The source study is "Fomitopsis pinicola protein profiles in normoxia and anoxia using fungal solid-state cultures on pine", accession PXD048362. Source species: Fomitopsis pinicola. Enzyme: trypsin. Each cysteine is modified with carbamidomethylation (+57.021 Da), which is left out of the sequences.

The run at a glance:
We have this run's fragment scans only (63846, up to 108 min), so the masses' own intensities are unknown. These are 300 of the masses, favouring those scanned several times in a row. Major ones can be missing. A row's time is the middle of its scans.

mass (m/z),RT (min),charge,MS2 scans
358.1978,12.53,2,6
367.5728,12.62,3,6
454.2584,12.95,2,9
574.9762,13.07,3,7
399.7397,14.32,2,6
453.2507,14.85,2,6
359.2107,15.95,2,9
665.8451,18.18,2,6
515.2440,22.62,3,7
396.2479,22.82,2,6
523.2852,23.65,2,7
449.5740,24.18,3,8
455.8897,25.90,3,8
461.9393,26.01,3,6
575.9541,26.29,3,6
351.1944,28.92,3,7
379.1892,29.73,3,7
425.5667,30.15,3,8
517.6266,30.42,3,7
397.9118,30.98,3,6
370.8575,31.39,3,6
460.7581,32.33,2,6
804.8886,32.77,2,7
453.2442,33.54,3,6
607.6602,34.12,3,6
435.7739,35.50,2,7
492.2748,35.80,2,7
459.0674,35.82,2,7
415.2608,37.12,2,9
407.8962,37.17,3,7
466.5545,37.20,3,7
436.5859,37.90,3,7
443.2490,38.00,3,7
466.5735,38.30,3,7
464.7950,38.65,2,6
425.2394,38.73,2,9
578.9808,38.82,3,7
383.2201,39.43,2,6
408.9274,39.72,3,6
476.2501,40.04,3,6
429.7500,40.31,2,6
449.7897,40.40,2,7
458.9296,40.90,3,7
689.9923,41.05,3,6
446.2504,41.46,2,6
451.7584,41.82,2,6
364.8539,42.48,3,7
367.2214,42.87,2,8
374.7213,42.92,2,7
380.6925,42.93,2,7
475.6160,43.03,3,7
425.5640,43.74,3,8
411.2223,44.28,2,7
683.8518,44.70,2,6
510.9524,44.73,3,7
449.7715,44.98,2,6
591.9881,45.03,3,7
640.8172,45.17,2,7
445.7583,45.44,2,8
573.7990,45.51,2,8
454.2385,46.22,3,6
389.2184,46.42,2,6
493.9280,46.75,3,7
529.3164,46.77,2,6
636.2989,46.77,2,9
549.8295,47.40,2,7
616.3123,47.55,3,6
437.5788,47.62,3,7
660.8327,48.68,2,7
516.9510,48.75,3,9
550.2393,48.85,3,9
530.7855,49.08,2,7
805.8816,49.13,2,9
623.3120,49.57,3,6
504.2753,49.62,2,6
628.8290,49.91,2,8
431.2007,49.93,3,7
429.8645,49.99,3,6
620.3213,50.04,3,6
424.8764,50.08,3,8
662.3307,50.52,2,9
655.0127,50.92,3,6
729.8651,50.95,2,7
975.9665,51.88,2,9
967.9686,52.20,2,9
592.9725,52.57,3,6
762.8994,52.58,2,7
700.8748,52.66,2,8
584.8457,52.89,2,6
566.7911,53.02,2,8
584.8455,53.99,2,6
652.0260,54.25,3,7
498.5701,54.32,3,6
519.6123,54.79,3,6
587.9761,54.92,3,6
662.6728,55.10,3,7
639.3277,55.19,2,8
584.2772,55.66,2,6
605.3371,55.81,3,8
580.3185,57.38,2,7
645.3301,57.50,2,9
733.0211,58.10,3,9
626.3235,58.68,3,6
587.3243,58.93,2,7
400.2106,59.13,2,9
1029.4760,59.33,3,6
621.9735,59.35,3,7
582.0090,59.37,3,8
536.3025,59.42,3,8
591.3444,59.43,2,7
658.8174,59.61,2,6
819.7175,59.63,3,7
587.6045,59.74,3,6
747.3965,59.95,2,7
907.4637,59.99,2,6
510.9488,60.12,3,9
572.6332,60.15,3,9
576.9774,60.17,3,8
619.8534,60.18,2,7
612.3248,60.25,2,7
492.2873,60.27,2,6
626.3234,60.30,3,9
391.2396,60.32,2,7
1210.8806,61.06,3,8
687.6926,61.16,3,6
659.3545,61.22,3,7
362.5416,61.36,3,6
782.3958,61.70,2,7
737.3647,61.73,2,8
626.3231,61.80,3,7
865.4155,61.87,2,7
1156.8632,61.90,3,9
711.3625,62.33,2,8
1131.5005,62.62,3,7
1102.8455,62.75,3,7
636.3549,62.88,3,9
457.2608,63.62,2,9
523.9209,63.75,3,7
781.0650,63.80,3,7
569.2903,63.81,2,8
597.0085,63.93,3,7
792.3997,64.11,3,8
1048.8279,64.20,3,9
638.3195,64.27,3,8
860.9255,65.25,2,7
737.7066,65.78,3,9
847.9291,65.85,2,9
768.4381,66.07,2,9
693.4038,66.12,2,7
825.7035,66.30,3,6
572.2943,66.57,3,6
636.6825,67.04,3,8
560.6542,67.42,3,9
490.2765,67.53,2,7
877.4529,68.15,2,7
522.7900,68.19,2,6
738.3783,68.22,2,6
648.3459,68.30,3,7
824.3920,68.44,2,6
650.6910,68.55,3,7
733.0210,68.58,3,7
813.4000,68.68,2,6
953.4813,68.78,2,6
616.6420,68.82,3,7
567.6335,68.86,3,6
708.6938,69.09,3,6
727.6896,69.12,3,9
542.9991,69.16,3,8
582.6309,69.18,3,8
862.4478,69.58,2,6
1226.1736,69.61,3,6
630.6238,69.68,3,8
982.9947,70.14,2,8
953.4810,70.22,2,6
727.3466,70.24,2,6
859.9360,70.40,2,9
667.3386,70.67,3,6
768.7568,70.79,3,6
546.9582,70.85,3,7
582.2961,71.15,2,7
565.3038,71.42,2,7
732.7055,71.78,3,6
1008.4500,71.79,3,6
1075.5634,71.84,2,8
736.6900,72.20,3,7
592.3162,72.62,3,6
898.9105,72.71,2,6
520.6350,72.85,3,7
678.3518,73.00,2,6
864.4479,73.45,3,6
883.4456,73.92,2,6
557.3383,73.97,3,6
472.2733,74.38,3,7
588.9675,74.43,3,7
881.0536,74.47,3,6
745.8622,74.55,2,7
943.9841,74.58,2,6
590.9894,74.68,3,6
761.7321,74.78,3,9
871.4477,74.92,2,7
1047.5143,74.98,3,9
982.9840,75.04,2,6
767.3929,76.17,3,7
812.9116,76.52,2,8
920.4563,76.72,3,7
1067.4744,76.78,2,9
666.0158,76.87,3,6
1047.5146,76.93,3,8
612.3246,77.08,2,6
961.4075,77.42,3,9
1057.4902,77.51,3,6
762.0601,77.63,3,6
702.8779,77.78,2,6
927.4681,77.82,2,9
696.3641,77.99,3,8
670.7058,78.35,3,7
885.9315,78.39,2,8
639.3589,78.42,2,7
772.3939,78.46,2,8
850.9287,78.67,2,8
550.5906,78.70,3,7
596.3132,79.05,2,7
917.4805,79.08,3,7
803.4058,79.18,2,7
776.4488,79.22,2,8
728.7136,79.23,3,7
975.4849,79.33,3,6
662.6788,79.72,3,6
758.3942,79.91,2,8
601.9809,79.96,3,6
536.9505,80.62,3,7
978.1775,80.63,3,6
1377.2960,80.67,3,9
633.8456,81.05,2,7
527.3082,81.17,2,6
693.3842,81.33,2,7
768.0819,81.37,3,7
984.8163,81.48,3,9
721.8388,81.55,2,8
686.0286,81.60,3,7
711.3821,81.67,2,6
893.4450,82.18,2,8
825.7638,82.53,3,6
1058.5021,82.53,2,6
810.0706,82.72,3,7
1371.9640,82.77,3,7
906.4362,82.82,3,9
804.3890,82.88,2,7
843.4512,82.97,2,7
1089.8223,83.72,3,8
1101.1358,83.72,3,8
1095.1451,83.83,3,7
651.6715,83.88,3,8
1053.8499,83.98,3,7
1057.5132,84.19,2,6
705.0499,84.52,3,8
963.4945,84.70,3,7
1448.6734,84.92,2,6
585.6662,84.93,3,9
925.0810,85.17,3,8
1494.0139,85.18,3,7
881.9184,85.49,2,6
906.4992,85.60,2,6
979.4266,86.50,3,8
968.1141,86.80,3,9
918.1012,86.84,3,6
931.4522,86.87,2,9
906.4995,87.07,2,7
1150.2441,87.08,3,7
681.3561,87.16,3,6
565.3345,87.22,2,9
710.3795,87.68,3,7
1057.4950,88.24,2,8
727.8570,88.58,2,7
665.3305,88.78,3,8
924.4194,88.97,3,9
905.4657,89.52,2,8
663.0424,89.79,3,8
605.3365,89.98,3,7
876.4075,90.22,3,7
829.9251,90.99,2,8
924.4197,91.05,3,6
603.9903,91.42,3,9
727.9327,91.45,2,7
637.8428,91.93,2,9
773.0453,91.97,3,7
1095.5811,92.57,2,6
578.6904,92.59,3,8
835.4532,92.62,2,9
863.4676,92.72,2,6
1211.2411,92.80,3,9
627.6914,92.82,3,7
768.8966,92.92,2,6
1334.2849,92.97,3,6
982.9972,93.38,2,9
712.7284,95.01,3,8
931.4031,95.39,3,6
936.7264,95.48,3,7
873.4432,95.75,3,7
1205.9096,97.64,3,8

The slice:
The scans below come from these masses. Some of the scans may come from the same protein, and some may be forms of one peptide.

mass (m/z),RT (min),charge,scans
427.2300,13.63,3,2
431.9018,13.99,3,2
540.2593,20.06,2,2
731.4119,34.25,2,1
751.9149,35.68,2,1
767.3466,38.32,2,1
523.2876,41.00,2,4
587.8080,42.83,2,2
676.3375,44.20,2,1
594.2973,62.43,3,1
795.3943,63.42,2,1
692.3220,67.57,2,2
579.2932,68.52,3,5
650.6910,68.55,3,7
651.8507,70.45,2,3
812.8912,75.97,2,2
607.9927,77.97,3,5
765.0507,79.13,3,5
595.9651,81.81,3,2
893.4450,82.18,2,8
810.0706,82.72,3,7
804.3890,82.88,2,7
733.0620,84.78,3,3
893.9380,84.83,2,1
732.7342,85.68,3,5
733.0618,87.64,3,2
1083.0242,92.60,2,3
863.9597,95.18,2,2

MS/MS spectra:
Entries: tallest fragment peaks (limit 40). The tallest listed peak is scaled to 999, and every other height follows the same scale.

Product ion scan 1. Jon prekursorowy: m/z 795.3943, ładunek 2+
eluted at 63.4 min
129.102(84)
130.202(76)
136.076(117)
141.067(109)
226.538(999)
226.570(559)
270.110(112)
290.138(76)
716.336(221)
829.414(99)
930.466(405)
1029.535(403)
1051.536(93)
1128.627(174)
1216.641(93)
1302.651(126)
Plausible peptides:
- ASESSVVTLSYGSFR, 0.90
Explained peaks: y8 (930.466); y9 (1029.535); y6 (716.336); y10 (1128.627); y12 (1302.651); imm. Y (136.076); b3-H2O (270.110); b2-H2O (141.067); y7 (829.414)

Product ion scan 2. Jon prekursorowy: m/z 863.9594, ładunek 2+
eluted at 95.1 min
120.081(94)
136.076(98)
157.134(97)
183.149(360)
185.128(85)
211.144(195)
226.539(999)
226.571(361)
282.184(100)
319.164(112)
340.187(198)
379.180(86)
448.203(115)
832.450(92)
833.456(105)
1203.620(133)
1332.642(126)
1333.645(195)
Plausible peptides:
- ALPIEEELSLAIEN(deam)GK, 0.85
Explained peaks: int PIE (340.187); y12 isotope (1333.645); y11 (1203.620); y12 (1332.642); y4 (448.203); y3 (319.164); b3 (282.184); a2 (157.134); y8 (832.450); b2 (185.128)

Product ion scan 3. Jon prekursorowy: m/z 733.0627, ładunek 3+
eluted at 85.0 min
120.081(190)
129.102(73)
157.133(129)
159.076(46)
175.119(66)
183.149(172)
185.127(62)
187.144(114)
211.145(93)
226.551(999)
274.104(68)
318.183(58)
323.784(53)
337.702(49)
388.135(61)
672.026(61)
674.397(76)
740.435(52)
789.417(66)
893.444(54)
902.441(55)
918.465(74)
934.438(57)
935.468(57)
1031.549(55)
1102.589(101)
Against scan 2, this peptide measures about 470.26 Da heavier. Shared peaks include that scan's b2. Moved by the same mass: that scan's y3 to 789.417 (y7 here), y4 to 918.465 (y8 here).
Plausible peptides:
- ALPIEEELSLAIEN(deam)GKINSR, 0.90
Explained peaks: a2 (157.133); y10 (1102.589); y6 (674.397); y8 (918.465); y1 (175.119); y7 (789.417); b2 (185.127); int EEE (388.135); y9 (1031.549); y16-NH3^2+ (893.444); y6^2+ (337.702)

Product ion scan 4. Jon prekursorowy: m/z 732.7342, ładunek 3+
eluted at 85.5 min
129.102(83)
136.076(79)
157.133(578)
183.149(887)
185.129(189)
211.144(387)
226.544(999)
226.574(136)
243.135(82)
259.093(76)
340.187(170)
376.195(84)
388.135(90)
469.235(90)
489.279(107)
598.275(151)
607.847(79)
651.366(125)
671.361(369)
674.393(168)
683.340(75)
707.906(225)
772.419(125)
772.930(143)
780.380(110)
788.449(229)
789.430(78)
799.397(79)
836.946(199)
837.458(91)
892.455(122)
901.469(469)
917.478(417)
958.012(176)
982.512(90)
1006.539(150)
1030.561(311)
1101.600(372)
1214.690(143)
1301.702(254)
Against scan 3, the neutral mass is about 0.99 Da lighter. Recurring here: scan 3's b2 and y6. Shifted by that mass: that scan's y7 to 788.449, y8 to 917.478, y9 to 1030.561, y10 to 1101.600.
Plausible peptides:
- ALPIEEELSLAIENGKINSR, 0.99
Explained peaks: int LP-CO (183.149); a2 (157.133); y16^2+ (901.469); y8 (917.478); int LP (211.144); y10 (1101.600); y18^3+ (671.361); y9 (1030.561); y7 (788.449); y13^2+ (707.906); y15^2+ (836.946); b2 (185.129); y17^2+ (958.012); int PIE (340.187); y6 (674.393); int PIEEE (598.275); y18^2+ (1006.539); y11 (1214.690); y14^2+ (772.419); y12^2+ (651.366); y16-H2O^2+ (892.455); y4 (489.279); int EEE (388.135); b9 (982.512); y3 (376.195); int IE (243.135); y11^2+ (607.847); int EE (259.093)

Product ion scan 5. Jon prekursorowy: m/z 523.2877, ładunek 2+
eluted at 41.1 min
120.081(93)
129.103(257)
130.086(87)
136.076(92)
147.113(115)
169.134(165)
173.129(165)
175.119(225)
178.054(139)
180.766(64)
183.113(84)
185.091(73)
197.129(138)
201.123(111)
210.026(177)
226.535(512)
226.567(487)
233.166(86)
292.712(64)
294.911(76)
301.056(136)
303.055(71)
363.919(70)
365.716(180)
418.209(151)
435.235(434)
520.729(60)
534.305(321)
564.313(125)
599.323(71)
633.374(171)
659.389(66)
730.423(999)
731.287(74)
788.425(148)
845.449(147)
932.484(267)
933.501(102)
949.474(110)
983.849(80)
Plausible peptides:
- ISDPVVPYR, 0.99
Explained peaks: y6 (730.423); y3 (435.235); y4 (534.305); y8 (932.484); y1 (175.119); y6^2+ (365.716); y5 (633.374); int PV-CO (169.134); a2 (173.129); y3-NH3 (418.209); y7 (845.449); int PV (197.129); b2 (201.123); imm. Y (136.076); b2-H2O (183.113)

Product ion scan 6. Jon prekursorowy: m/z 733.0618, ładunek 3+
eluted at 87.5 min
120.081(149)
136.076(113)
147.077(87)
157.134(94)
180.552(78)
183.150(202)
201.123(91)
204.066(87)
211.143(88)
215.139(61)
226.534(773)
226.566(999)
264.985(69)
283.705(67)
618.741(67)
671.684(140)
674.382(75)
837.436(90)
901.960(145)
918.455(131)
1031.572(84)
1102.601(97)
The same precursor as scan 3, but 3 min later. The peaks in common include that scan's y6, y8 and y10.
Plausible peptides:
- ALPIEEELSLAIEN(deam)GKINSR, 0.85
Explained peaks: y16^2+ (901.960); y18^3+ (671.684); y8 (918.455); y10 (1102.601); a2 (157.134); y15^2+ (837.436); y6 (674.382)

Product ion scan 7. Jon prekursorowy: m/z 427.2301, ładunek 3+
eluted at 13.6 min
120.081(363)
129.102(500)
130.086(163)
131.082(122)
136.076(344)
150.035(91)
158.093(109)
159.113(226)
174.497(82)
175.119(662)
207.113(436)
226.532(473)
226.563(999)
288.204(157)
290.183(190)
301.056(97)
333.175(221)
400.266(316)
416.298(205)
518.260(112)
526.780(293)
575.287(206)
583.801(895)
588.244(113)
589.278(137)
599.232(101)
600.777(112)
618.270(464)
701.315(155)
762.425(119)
Plausible peptides:
- INSRDDYKIR, 0.99
Explained peaks: y9^2+ (583.801); y1 (175.119); imm. Y (136.076); y8^2+ (526.780); y9-NH3^2+ (575.287); y3 (416.298); y4^2+ (290.183); y2 (288.204); b6 (701.315); y8-NH3^2+ (518.260); y1-NH3 (158.093)

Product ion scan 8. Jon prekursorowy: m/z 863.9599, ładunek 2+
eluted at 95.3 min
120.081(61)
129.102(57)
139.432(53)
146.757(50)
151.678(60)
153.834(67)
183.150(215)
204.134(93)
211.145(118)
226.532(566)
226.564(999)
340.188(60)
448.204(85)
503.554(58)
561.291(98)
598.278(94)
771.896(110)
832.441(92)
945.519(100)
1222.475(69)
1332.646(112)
Same precursor as scan 2 and at about the same time. The peaks in common include scan 2's y4, y8 and y12.
Plausible peptides:
- ALPIEEELSLAIEN(deam)GK, 0.90
Explained peaks: y12 (1332.646); y14^2+ (771.896); y9 (945.519); y5 (561.291); y2 (204.134); y8 (832.441); y4 (448.204); int PIE (340.188); y1-H2O (129.102)

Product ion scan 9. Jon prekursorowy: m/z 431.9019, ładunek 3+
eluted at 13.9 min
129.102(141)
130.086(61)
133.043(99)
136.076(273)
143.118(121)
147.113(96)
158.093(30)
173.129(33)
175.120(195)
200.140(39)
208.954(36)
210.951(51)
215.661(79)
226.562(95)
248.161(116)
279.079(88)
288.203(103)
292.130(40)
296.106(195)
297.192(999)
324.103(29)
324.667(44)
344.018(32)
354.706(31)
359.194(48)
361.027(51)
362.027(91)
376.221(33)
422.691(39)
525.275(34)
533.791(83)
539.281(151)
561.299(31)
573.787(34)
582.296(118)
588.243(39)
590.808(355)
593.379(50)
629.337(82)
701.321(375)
Against scan 7, this peptide measures about 14.02 Da heavier. Shared peaks include scan 7's b6, y1 and y2. Moved by the same mass, divided by the ion's charge: scan 7's y4^2+ to 297.192, y8^2+ to 533.791, y9^2+ to 590.808.
Plausible peptides:
- INSRDDYK(me)IR, 0.90
Explained peaks: y4^2+ (297.192); b6 (701.321); y9^2+ (590.808); imm. Y (136.076); y1 (175.120); y9-NH3^2+ (582.296); y2 (288.203); y8^2+ (533.791); y3^2+ (215.661); y4 (593.379); a2 (200.140); y8-NH3^2+ (525.275); y5^2+ (354.706); y1-NH3 (158.093)

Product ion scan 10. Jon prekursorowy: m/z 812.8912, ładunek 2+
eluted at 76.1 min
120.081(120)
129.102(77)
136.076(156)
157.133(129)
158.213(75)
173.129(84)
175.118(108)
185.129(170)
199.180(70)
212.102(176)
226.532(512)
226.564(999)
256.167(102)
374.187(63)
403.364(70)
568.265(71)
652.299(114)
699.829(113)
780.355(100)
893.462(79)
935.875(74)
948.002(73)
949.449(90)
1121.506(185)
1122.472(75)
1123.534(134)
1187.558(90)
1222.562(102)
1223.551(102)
Plausible peptides:
- IAAFTGDWQFESPR, 0.90
Explained peaks: y9 (1121.506); b2 (185.129); a2 (157.133); imm. F (120.081); y1 (175.118); b3 (256.167); y10 (1222.562); y7 (949.449)

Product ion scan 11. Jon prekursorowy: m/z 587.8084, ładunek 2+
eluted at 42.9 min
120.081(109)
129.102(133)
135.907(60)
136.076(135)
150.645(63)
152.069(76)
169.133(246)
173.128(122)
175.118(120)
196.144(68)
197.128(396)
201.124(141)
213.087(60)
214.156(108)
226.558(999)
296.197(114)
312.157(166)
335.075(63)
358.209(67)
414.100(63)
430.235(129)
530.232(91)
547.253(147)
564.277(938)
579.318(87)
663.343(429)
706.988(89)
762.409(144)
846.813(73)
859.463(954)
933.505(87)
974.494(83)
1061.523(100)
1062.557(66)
Against scan 5, this peptide measures about 129.04 Da heavier. Shared peaks include scan 5's b2. Shifted by that mass, divided by the ion's charge: scan 5's y3 to 564.277 (y4 here), y4 to 663.343 (y5 here), y5 to 762.409 (y6 here), y6 to 859.463 (y7 here), y6^2+ to 430.235 (y7^2+ here).
Plausible peptides:
- ISDPVVPYRE, 0.99
Explained peaks: y7 (859.463); y4 (564.277); y5 (663.343); int PV (197.128); int PV-CO (169.133); int DPV (312.157); y4-NH3 (547.253); y6 (762.409); b2 (201.124); imm. Y (136.076); y7^2+ (430.235); a2 (173.128); int PVV (296.197); y9 (1061.523); y8 (974.494); int DP (213.087)

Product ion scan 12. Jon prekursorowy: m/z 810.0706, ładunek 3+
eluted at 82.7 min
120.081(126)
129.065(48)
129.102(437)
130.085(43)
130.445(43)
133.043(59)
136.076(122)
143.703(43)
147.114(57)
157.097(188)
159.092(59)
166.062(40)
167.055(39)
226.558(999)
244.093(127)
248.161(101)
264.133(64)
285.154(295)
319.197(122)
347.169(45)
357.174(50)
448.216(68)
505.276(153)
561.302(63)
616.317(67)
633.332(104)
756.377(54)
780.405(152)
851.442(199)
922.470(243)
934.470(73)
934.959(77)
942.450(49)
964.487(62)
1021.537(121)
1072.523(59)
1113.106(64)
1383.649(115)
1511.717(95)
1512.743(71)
Plausible peptides:
- GVQYLNEIKDSCVAAFQWATK, 0.99
Explained peaks: a2 (129.102); b3 (285.154); y8 (922.470); y7 (851.442); b2 (157.097); y4 (505.276); y6 (780.405); int NE (244.093); imm. F (120.081); y3 (319.197); imm. Y (136.076); y9 (1021.537); y12 (1383.649); y5 (633.332); y2 (248.161); y13 (1511.717); y16^2+ (934.470); b4 (448.216); y5-NH3 (616.317); b5 (561.302); y18^2+ (1072.523); imm. C(cam) (133.043); imm. W (159.092); y1 (147.114); y13^2+ (756.377); int LNE (357.174); int AFQ (347.169); y1-NH3 (130.085)

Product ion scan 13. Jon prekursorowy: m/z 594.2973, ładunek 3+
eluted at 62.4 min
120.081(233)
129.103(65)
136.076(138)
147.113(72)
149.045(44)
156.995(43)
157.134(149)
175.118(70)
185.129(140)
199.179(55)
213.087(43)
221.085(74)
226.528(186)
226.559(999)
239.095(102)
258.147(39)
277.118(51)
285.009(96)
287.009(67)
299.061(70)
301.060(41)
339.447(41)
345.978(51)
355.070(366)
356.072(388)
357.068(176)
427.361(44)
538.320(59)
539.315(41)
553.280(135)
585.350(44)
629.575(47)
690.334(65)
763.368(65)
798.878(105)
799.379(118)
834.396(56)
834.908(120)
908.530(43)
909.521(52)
Plausible peptides:
- IAAFTGDWQFESPRR, 0.90
Explained peaks: imm. F (120.081); a2 (157.134); b2 (185.129); y8^2+ (553.280); y13^2+ isotope (799.379); y13^2+ (798.878); y1 (175.118); y12^2+ (763.368); y14^2+ (834.396)

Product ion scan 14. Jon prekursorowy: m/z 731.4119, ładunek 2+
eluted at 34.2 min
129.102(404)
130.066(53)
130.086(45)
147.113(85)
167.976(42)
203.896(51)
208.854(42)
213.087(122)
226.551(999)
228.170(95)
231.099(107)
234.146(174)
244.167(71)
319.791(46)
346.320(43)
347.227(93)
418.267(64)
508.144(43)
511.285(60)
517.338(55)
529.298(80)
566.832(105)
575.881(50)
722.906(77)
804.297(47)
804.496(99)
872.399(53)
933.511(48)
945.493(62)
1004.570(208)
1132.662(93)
Plausible peptides:
- ETVKAESSIVALSK, 0.99
Explained peaks: y1-H2O (129.102); y10 (1004.570); y2 (234.146); b2-H2O (213.087); b2 (231.099); y11^2+ (566.832); y8 (804.496); int VK (228.170); y3 (347.227); y11 (1132.662); y1 (147.113); b5 (529.298); parent-NH3^2+ (722.906); y4 (418.267); b9 (945.493); b5-H2O (511.285); y5 (517.338); y9 (933.511); y1-NH3 (130.086)

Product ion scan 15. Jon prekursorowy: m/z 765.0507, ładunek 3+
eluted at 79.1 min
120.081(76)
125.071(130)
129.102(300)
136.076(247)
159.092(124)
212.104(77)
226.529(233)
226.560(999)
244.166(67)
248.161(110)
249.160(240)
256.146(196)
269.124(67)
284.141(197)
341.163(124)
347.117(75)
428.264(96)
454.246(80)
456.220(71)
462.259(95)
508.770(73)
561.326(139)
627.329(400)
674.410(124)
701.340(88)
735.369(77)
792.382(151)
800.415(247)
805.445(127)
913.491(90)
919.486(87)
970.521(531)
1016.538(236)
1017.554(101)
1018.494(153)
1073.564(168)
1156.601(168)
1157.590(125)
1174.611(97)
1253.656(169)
Plausible peptides:
- KIWCFGPETTGPNMLVDVTK, 0.99
Explained peaks: y1-H2O (129.102); y9 (1016.538); y10 (1073.564); y11-H2O (1156.601); b8 (1018.494); b6 (792.382); y5 (561.326); y7 (805.445); y11-NH3 (1157.590); imm. W (159.092); y6 (674.410); y2 (248.161); y11 (1174.611); b3 (428.264); y4 (462.259); y8 (919.486); b5 (735.369); imm. F (120.081); y9^2+ (508.770); int GPN (269.124)
Another precursor seems to contribute: IYPWGIVEVDNPK [z=2] - y2 (244.166); y6 (701.340); y7 (800.415); y9 (970.521); y11 (1253.656)

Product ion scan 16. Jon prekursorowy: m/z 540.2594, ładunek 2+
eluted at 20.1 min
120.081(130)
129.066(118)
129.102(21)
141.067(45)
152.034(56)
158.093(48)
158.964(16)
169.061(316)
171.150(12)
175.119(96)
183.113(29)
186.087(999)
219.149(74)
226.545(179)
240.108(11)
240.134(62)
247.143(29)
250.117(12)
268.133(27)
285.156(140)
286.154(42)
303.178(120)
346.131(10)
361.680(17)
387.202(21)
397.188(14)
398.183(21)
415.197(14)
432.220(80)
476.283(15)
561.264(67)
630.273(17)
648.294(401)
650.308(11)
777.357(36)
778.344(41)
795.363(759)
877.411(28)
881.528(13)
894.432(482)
Plausible peptides:
- GQVFSEEQR, 0.99
Explained peaks: b2 (186.087); y6 (795.363); y7 (894.432); b6 (648.294); b2-NH3 (169.061); b3 (285.156); imm. F (120.081); y2 (303.178); y1 (175.119); b4 (432.220); int VF-CO (219.149); y4 (561.264); a2 (158.093); y2-NH3 (286.154); y6-H2O (777.357); int VF (247.143); y7-NH3 (877.411); y6^2+ (398.183); b4-NH3 (415.197)

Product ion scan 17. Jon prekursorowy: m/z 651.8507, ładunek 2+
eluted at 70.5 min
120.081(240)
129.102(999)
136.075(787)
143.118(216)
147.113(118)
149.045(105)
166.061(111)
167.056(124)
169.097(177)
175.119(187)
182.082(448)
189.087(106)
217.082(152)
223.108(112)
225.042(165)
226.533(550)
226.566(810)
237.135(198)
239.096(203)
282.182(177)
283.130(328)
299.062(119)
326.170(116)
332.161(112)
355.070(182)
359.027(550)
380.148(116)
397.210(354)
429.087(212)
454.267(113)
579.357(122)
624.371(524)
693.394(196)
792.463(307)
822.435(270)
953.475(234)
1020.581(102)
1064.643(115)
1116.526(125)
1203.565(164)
Plausible peptides:
- GLKPDIPALDTY, 0.80
Explained peaks: imm. Y (136.075); b6 (624.371); y1 (182.082); int DIPA (397.210); y2 (283.130); b8 (792.463); a2 (143.118); b3-NH3 (282.182); y3-H2O (380.148); int PDI (326.170); int LKPD (454.267); b10 (1020.581)

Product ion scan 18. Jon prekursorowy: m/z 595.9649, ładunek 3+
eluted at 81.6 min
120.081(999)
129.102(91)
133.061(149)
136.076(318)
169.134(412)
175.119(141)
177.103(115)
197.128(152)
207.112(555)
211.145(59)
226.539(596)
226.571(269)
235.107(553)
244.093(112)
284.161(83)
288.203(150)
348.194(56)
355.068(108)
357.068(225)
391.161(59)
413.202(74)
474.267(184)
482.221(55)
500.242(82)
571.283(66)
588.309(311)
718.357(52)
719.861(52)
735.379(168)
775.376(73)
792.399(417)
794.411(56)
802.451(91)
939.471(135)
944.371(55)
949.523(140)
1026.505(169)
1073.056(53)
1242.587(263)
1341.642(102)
Plausible peptides:
- AYLPVSESFGFNGELR, 0.99
Explained peaks: imm. F (120.081); a2 (207.112); b2 (235.107); y7 (792.399); int PV-CO (169.134); imm. Y (136.076); y5 (588.309); y11 (1242.587); y4 (474.267); y9 (1026.505); y6 (735.379); int PV (197.128); y2 (288.203); y1 (175.119); y8 (939.471); y12 (1341.642); int PVS (284.161); int PVSE (413.202); y7-NH3 (775.376); y5-NH3 (571.283); int LP (211.145); b3 (348.194); y6-NH3 (718.357); y13^2+ (719.861)

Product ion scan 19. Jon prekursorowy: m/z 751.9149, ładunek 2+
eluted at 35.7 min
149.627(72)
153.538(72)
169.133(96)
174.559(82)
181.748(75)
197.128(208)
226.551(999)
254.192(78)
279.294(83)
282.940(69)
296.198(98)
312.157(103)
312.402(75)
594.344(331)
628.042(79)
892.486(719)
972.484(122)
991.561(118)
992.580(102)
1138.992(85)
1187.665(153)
Relative to scan 11, the neutral mass is about 328.21 Da heavier. Moved by the same mass, divided by the ion's charge: that scan's y4 to 892.486 (y7 here), y5 to 991.561 (y8 here), y7 to 1187.665 (y10 here), y7^2+ to 594.344 (y10^2+ here).
Plausible peptides:
- ISDPVVPYRETVK, 0.90
Explained peaks: y7 (892.486); y10^2+ (594.344); y10 (1187.665); y8 (991.561); int DPV (312.157); int PVV (296.198)

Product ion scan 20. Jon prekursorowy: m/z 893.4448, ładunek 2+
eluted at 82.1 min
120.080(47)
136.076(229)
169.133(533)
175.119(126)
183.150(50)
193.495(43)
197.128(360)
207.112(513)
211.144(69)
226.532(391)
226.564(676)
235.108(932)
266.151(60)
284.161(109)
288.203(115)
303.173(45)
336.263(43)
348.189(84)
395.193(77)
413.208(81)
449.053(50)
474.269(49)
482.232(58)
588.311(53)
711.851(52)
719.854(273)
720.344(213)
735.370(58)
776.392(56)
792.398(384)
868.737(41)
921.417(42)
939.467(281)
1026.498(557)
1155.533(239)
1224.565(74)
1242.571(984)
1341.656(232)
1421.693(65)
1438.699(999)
Same neutral mass as scan 18, at another charge and at about the same time. Shared peaks include scan 18's y5, y6, y7, y8, y9, y11, y12 and y13^2+.
Plausible peptides:
- AYLPVSESFGFNGELR, 0.99
Explained peaks: y13 (1438.699); y11 (1242.571); b2 (235.108); y9 (1026.498); int PV-CO (169.133); a2 (207.112); y7 (792.398); int PV (197.128); y8 (939.467); y13^2+ (719.854); y10 (1155.533); y12 (1341.656); imm. Y (136.076); y1 (175.119); y2 (288.203); int PVS (284.161); b3 (348.189); y11-H2O (1224.565); int LP (211.144); int PVS-H2O (266.151); y6 (735.370); y14^2+ (776.392); y5 (588.311); int LP-CO (183.150); y4 (474.269); imm. F (120.080)

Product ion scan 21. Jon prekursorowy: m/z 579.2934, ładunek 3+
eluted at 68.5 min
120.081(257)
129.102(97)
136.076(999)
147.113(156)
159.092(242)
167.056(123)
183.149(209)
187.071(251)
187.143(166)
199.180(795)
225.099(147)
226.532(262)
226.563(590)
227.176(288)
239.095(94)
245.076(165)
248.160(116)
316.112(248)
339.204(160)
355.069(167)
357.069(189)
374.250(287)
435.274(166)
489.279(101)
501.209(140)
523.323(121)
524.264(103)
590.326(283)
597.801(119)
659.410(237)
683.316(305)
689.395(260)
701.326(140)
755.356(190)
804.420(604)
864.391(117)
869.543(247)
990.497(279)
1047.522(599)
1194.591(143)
Plausible peptides:
- ILADEFGWDVTDARK, 0.99
Explained peaks: a2 (199.180); y7 (804.420); y9 (1047.522); b2 (227.176); y3 (374.250); y5 (590.326); y8 (990.497); y6 (689.395); imm. F (120.081); int AD (187.071); int ADE (316.112); imm. W (159.092); y13^2+ (755.356); int DE (245.076); y1 (147.113); y10 (1194.591); y10^2+ (597.801); y9^2+ (524.264); y4 (489.279); y1-H2O (129.102)
Another precursor seems to contribute: HSEFISYPIQLAVTK [z=3] - b2 (225.099); y2 (248.160); b4 (501.209); y6 (659.410); b6 (701.326); b7 (864.391); y8 (869.543)

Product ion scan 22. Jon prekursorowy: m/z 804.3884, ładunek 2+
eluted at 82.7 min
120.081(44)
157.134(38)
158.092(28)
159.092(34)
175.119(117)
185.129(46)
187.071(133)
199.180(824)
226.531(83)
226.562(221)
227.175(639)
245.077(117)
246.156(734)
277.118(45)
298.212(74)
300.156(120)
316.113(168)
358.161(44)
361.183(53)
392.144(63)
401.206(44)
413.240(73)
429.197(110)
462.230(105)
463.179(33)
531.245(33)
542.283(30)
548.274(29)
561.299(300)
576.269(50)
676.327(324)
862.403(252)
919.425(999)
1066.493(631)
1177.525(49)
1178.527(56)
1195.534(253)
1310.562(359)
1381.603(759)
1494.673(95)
Compared with scan 21, the neutral mass is about 128.10 Da lighter. The peaks in common include that scan's b2. Moved by the same mass: scan 21's y3 to 246.156 (y2 here), y4 to 361.183 (y3 here), y5 to 462.230 (y4 here), y6 to 561.299 (y5 here), y7 to 676.327 (y6 here).
Plausible peptides:
- ILADEFGWDVTDAR, 0.99
Explained peaks: y8 (919.425); a2 (199.180); y12 (1381.603); y2 (246.156); b2 (227.175); y9 (1066.493); y11 (1310.562); y6 (676.327); y5 (561.299); y10 (1195.534); y7 (862.403); int ADE (316.113); int AD (187.071); int LAD (300.156); y1 (175.119); int DE (245.077); int LADE (429.197); y4 (462.230); y13 (1494.673); b3 (298.212); b4 (413.240); int DEF (392.144); y10-H2O isotope (1178.527); y3 (361.183); y10-H2O (1177.525); int LA (185.129); int EF (277.118); imm. F (120.081); int LA-CO (157.134); imm. W (159.092); int ADEF (463.179); b5 (542.283); y1-NH3 (158.092)

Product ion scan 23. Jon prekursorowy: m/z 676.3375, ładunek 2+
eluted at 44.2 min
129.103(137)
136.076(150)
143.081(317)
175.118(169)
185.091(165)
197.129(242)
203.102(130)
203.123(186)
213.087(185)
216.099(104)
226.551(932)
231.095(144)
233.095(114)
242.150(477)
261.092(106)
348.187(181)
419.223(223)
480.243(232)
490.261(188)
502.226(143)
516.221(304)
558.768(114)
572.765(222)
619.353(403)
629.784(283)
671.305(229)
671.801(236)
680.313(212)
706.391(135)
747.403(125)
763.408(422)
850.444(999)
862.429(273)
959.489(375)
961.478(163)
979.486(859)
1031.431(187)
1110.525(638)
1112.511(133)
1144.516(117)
Plausible peptides:
- AAVMESGSPYALR, 0.99
Explained peaks: y8 (850.444); y9 (979.486); y10 (1110.525); b3 (242.150); y7 (763.408); y5 (619.353); b2 (143.081); y1 (175.118); int SP (185.091); y9-H2O (961.478); imm. Y (136.076); b5 (502.226); y6 (706.391); int ME-CO (233.095); int ME (261.092)

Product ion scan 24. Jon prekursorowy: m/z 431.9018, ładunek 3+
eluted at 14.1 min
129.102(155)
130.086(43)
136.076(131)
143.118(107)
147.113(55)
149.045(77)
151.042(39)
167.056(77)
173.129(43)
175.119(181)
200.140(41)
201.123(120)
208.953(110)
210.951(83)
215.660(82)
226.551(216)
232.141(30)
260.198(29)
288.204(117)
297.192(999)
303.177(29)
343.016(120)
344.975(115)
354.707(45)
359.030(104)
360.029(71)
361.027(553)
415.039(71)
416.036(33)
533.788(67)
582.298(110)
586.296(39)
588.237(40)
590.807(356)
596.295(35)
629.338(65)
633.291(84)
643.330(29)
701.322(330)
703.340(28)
Same precursor as scan 9 and at about the same time. Recurring here: that scan's b6, y1, y2, y3^2+, y4^2+, y5^2+, y8^2+ and y9^2+.
Plausible peptides:
- INSRDDYK(me)IR, 0.90
Explained peaks: y4^2+ (297.192); y9^2+ (590.807); b6 (701.322); y1 (175.119); imm. Y (136.076); y2 (288.204); y9-NH3^2+ (582.298); y3^2+ (215.660); y8^2+ (533.788); y5^2+ (354.707); a2 (200.140); b5 (586.296)

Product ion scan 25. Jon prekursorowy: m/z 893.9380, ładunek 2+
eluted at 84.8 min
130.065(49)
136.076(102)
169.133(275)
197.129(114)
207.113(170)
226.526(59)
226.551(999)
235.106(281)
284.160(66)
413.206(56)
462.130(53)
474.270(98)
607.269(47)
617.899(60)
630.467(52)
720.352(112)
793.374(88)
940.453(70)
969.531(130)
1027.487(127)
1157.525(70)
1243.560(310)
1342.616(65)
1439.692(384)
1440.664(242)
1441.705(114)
Relative to scan 20, this peptide measures about 0.99 Da heavier. The peaks in common include that scan's b2 and y4. Moved by the same mass: that scan's y7 to 793.374, y8 to 940.453, y9 to 1027.487, y11 to 1243.560, y12 to 1342.616.
Plausible peptides:
- AYLPVSESFGFN(deam)GELR, 0.95
Explained peaks: y13 (1439.692); y11 (1243.560); b2 (235.106); int PV-CO (169.133); a2 (207.113); y9 (1027.487); int PV (197.129); y13^2+ (720.352); imm. Y (136.076); y4 (474.270); y7 (793.374); y8 (940.453); int PVS (284.160); y12 (1342.616); int PVSE (413.206)

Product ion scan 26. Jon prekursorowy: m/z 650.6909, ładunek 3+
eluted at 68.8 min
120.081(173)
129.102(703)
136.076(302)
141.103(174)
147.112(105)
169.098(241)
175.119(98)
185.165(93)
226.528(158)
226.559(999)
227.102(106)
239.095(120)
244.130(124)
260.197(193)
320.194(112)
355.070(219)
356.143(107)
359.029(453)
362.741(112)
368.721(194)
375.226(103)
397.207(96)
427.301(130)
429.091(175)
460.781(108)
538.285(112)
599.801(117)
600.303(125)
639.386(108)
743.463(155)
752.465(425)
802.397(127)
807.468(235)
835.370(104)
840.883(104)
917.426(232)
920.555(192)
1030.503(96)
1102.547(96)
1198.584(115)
Plausible peptides:
- KGLKPDIPALDTYYDKL, 0.99
Explained peaks: b7 (752.465); imm. Y (136.076); b2-NH3 (169.098); y7 (917.426); y2 (260.197); b9 (920.555); b3-H2O^2+ (141.103); b4 (427.301); y6 (802.397); y10^2+ isotope (600.303); y10^2+ (599.801); y4 (538.285); b6^2+ (320.194); b9^2+ (460.781); b6 (639.386); y3 (375.226); y8 (1030.503); int DIPA (397.207)

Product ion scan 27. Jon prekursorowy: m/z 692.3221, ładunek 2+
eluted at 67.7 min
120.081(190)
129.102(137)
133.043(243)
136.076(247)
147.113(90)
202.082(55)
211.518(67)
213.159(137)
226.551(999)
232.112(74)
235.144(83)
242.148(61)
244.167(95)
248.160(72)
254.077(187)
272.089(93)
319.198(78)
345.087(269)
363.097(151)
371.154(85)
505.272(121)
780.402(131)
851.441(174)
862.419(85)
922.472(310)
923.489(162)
Relative to scan 12, this peptide measures about 1044.56 Da lighter. Shared peaks include that scan's y1, y2, y3, y4, y6, y7 and y8.
Plausible peptides:
- DSCVAAFQWATK, 0.99
Explained peaks: y8 (922.472); b3-H2O (345.087); imm. C(cam) (133.043); imm. F (120.081); y7 (851.441); b3 (363.097); y1-H2O (129.102); y6 (780.402); y4 (505.272); y1 (147.113); y3 (319.198); y2 (248.160); int VAA (242.148)

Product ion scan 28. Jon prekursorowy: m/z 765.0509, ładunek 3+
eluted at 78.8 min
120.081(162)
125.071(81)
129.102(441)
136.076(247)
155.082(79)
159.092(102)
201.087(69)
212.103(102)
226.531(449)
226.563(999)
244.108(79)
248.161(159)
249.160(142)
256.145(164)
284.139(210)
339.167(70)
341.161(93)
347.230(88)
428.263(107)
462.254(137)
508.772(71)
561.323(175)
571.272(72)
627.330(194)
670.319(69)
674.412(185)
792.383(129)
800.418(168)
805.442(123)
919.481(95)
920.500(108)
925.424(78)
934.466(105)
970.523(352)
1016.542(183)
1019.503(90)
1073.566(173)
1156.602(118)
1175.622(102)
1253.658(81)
The same precursor as scan 15 and at about the same time. Recurring here: scan 15's y4, y5, y6, y7, y8, y9, y9^2+ and y10.
Plausible peptides:
- KIWCFGPETTGPNMLVDVTK, 0.99
Explained peaks: y1-H2O (129.102); y6 (674.412); y9 (1016.542); y5 (561.323); y10 (1073.566); imm. F (120.081); y2 (248.161); y4 (462.254); b6 (792.383); y7 (805.442); y11-H2O (1156.602); b3 (428.263); imm. W (159.092); y8 (919.481); y3 (347.230); b4-NH3 (571.272); y9^2+ (508.772); int PNMLVD (670.319)

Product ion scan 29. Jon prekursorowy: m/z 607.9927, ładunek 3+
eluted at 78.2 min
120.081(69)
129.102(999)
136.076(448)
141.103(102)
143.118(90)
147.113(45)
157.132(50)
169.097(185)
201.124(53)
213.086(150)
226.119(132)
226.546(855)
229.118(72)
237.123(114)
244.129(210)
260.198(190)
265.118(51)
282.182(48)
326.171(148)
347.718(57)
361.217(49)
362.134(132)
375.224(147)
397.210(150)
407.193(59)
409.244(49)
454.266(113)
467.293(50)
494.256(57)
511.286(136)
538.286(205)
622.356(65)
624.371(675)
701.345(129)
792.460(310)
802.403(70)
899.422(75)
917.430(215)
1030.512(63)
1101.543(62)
Compared with scan 26, the neutral mass is about 128.09 Da lighter. Shared peaks include that scan's y2, y3, y4, y6, y7 and y8. Moved by the same mass: that scan's b6 to 511.286 (b5 here), b7 to 624.371 (b6 here), b9 to 792.460 (b8 here).
Plausible peptides:
- GLKPDIPALDTYYDKL, 0.99
Explained peaks: b6 (624.371); imm. Y (136.076); b8 (792.460); y7 (917.430); int DK (244.129); y4 (538.286); y2 (260.198); int PA (169.097); int PD (213.086); int DIPA (397.210); int PDI (326.171); y3 (375.224); b5 (511.286); y5 (701.345); int TY-CO (237.123); int LKPD (454.266); b3-H2O^2+ (141.103); a2 (143.118); y7-H2O (899.422); int DI (229.118); y6 (802.403); y8 (1030.512); y9 (1101.543); int YDK (407.193); b5-NH3 (494.256); int DI-CO (201.124); int TY (265.118); b7^2+ (361.217); b3-NH3 (282.182)

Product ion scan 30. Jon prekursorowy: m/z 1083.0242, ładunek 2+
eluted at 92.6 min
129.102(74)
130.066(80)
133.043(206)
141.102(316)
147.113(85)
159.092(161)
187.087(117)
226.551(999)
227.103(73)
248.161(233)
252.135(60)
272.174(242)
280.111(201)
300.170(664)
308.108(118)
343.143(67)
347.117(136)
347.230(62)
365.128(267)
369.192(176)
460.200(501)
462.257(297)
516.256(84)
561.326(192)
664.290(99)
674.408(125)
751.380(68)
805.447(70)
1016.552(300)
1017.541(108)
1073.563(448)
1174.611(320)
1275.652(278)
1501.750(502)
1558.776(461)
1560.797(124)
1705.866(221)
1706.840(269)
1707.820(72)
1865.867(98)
Compared with scan 15, the neutral mass is about 128.10 Da lighter. Shared peaks include that scan's y2, y4, y5, y6, y7, y9, y10 and y11. Moved by the same mass: scan 15's b3 to 300.170 (b2 here), b6 to 664.290 (b5 here).
Plausible peptides:
- IWCFGPETTGPNMLVDVTK, 0.99
Explained peaks: b2 (300.170); y14 (1501.750); b3 (460.200); y15 (1558.776); y10 (1073.563); y11 (1174.611); y9 (1016.552); y4 (462.257); y12 (1275.652); int CFG (365.128); a2 (272.174); y2 (248.161); y16 (1705.866); imm. C(cam) (133.043); int CF-CO (280.111); y5 (561.326); imm. W (159.092); int WC (347.117); y6 (674.408); int CF (308.108); b5 (664.290); y17 (1865.867); y1 (147.113); y1-H2O (129.102); int PE (227.103); y7 (805.447); y14^2+ (751.380); int PNM (343.143); y3 (347.230)

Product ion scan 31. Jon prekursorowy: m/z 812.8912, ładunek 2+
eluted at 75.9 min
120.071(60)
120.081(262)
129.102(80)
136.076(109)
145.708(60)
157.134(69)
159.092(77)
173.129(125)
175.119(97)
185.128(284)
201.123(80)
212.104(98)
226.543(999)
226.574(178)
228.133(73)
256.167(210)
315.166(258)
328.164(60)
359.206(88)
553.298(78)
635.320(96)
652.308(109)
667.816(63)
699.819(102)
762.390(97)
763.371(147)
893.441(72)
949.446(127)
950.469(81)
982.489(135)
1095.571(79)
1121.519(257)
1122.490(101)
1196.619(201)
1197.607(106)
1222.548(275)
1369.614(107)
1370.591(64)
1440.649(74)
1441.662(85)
Same precursor as scan 10 and at about the same time. The peaks in common include that scan's b2, b3, y1, y7, y9 and y10.
Plausible peptides:
- IAAFTGDWQFESPR, 0.99
Explained peaks: b2 (185.128); y10 (1222.548); imm. F (120.081); y9 (1121.519); b3 (256.167); y6 (763.371); y7 (949.446); y11 (1369.614); y1 (175.119); y5 (635.320); y3 (359.206); y12 isotope (1441.662); imm. W (159.092); y12 (1440.649); a2 (157.134)
Another precursor seems to contribute: SINITINSFGTELSK [z=2] - b2 (201.123); b3 (315.166); y9 (982.489); y10 (1095.571); y11 (1196.619)

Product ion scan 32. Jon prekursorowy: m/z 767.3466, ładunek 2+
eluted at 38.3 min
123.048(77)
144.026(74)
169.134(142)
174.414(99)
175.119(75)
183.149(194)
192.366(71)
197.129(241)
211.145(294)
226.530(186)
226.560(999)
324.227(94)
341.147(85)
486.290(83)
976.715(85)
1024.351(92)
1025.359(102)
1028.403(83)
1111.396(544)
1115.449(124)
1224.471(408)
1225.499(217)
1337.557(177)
Plausible peptides:
- VPIISGDCDDEGTR, 0.90
Explained peaks: y10 (1111.396); y11 (1224.471); b2 (197.129); y12 (1337.557); a2 (169.134); y9 isotope (1025.359); int PII (324.227); y9 (1024.351); y1 (175.119)

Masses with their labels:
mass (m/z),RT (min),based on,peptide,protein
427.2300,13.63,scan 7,INSRDDYKIR,Elongation factor 2 (S8E972)
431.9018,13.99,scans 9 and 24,INSRDDYK(me)IR,Elongation factor 2 (S8E972)
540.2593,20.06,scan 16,GQVFSEEQR,Elongation factor 2 (S8E972)
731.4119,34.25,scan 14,ETVKAESSIVALSK,Elongation factor 2 (S8E972)
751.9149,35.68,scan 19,ISDPVVPYRETVK,Elongation factor 2 (S8E972)
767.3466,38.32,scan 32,VPIISGDCDDEGTR,Carboxylic ester hydrolase (S8DKC7)
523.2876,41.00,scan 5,ISDPVVPYR,Elongation factor 2 (S8E972)
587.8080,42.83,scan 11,ISDPVVPYRE,Elongation factor 2 (S8E972)
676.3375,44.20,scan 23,AAVMESGSPYALR,Carboxylic ester hydrolase (S8DKC7)
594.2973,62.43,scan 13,IAAFTGDWQFESPRR,Carboxylic ester hydrolase (S8DKC7)
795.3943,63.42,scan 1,ASESSVVTLSYGSFR,Carboxylic ester hydrolase (S8DKC7)
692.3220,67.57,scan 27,DSCVAAFQWATK,Elongation factor 2 (S8E972)
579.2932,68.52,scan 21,ILADEFGWDVTDARK,Elongation factor 2 (S8E972)
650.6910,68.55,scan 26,KGLKPDIPALDTYYDKL,Elongation factor 2 (S8E972)
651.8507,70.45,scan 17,GLKPDIPALDTY (uncertain),"Elongation factor 2 (S8E972), if the peptide is right"
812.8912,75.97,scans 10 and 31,IAAFTGDWQFESPR,Carboxylic ester hydrolase (S8DKC7)
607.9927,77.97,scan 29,GLKPDIPALDTYYDKL,Elongation factor 2 (S8E972)
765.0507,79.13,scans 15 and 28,KIWCFGPETTGPNMLVDVTK,Elongation factor 2 (S8E972)
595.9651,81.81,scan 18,AYLPVSESFGFNGELR,Elongation factor 2 (S8E972)
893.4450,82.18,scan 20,AYLPVSESFGFNGELR,Elongation factor 2 (S8E972)
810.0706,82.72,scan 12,GVQYLNEIKDSCVAAFQWATK,Elongation factor 2 (S8E972)
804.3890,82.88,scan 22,ILADEFGWDVTDAR,Elongation factor 2 (S8E972)
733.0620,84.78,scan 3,ALPIEEELSLAIEN(deam)GKINSR,Elongation factor 2 (S8E972)
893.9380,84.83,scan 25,AYLPVSESFGFN(deam)GELR,Elongation factor 2 (S8E972)
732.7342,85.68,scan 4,ALPIEEELSLAIENGKINSR,Elongation factor 2 (S8E972)
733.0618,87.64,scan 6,ALPIEEELSLAIEN(deam)GKINSR,Elongation factor 2 (S8E972)
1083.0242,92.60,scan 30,IWCFGPETTGPNMLVDVTK,Elongation factor 2 (S8E972)
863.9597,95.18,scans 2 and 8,ALPIEEELSLAIEN(deam)GK,Elongation factor 2 (S8E972)

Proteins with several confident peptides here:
- Scans 1, 10, 13, 23, 31 and 32: 5 peptides of Carboxylic ester hydrolase (FOMPIDRAFT_1038943, S8DKC7, Fomitopsis schrenkii). These scans cover residues 25-39, 252-264, 345-358 and 421-435 of its 556 residues.
- Scans 2, 3, 4, 5, 6, 7, 8, 9, 11, 12, 14, 15, 16, 18, 19, 20, 21, 22, 24, 25, 26, 27, 28, 29 and 30: 17 peptides of Elongation factor 2 (FOMPIDRAFT_1023239, S8E972, Fomitopsis schrenkii). These scans cover residues 556-578, 590-615, 618-672, 752-760, 770-785 and 826-842 of its 842 residues. Scan 17 may belong here too.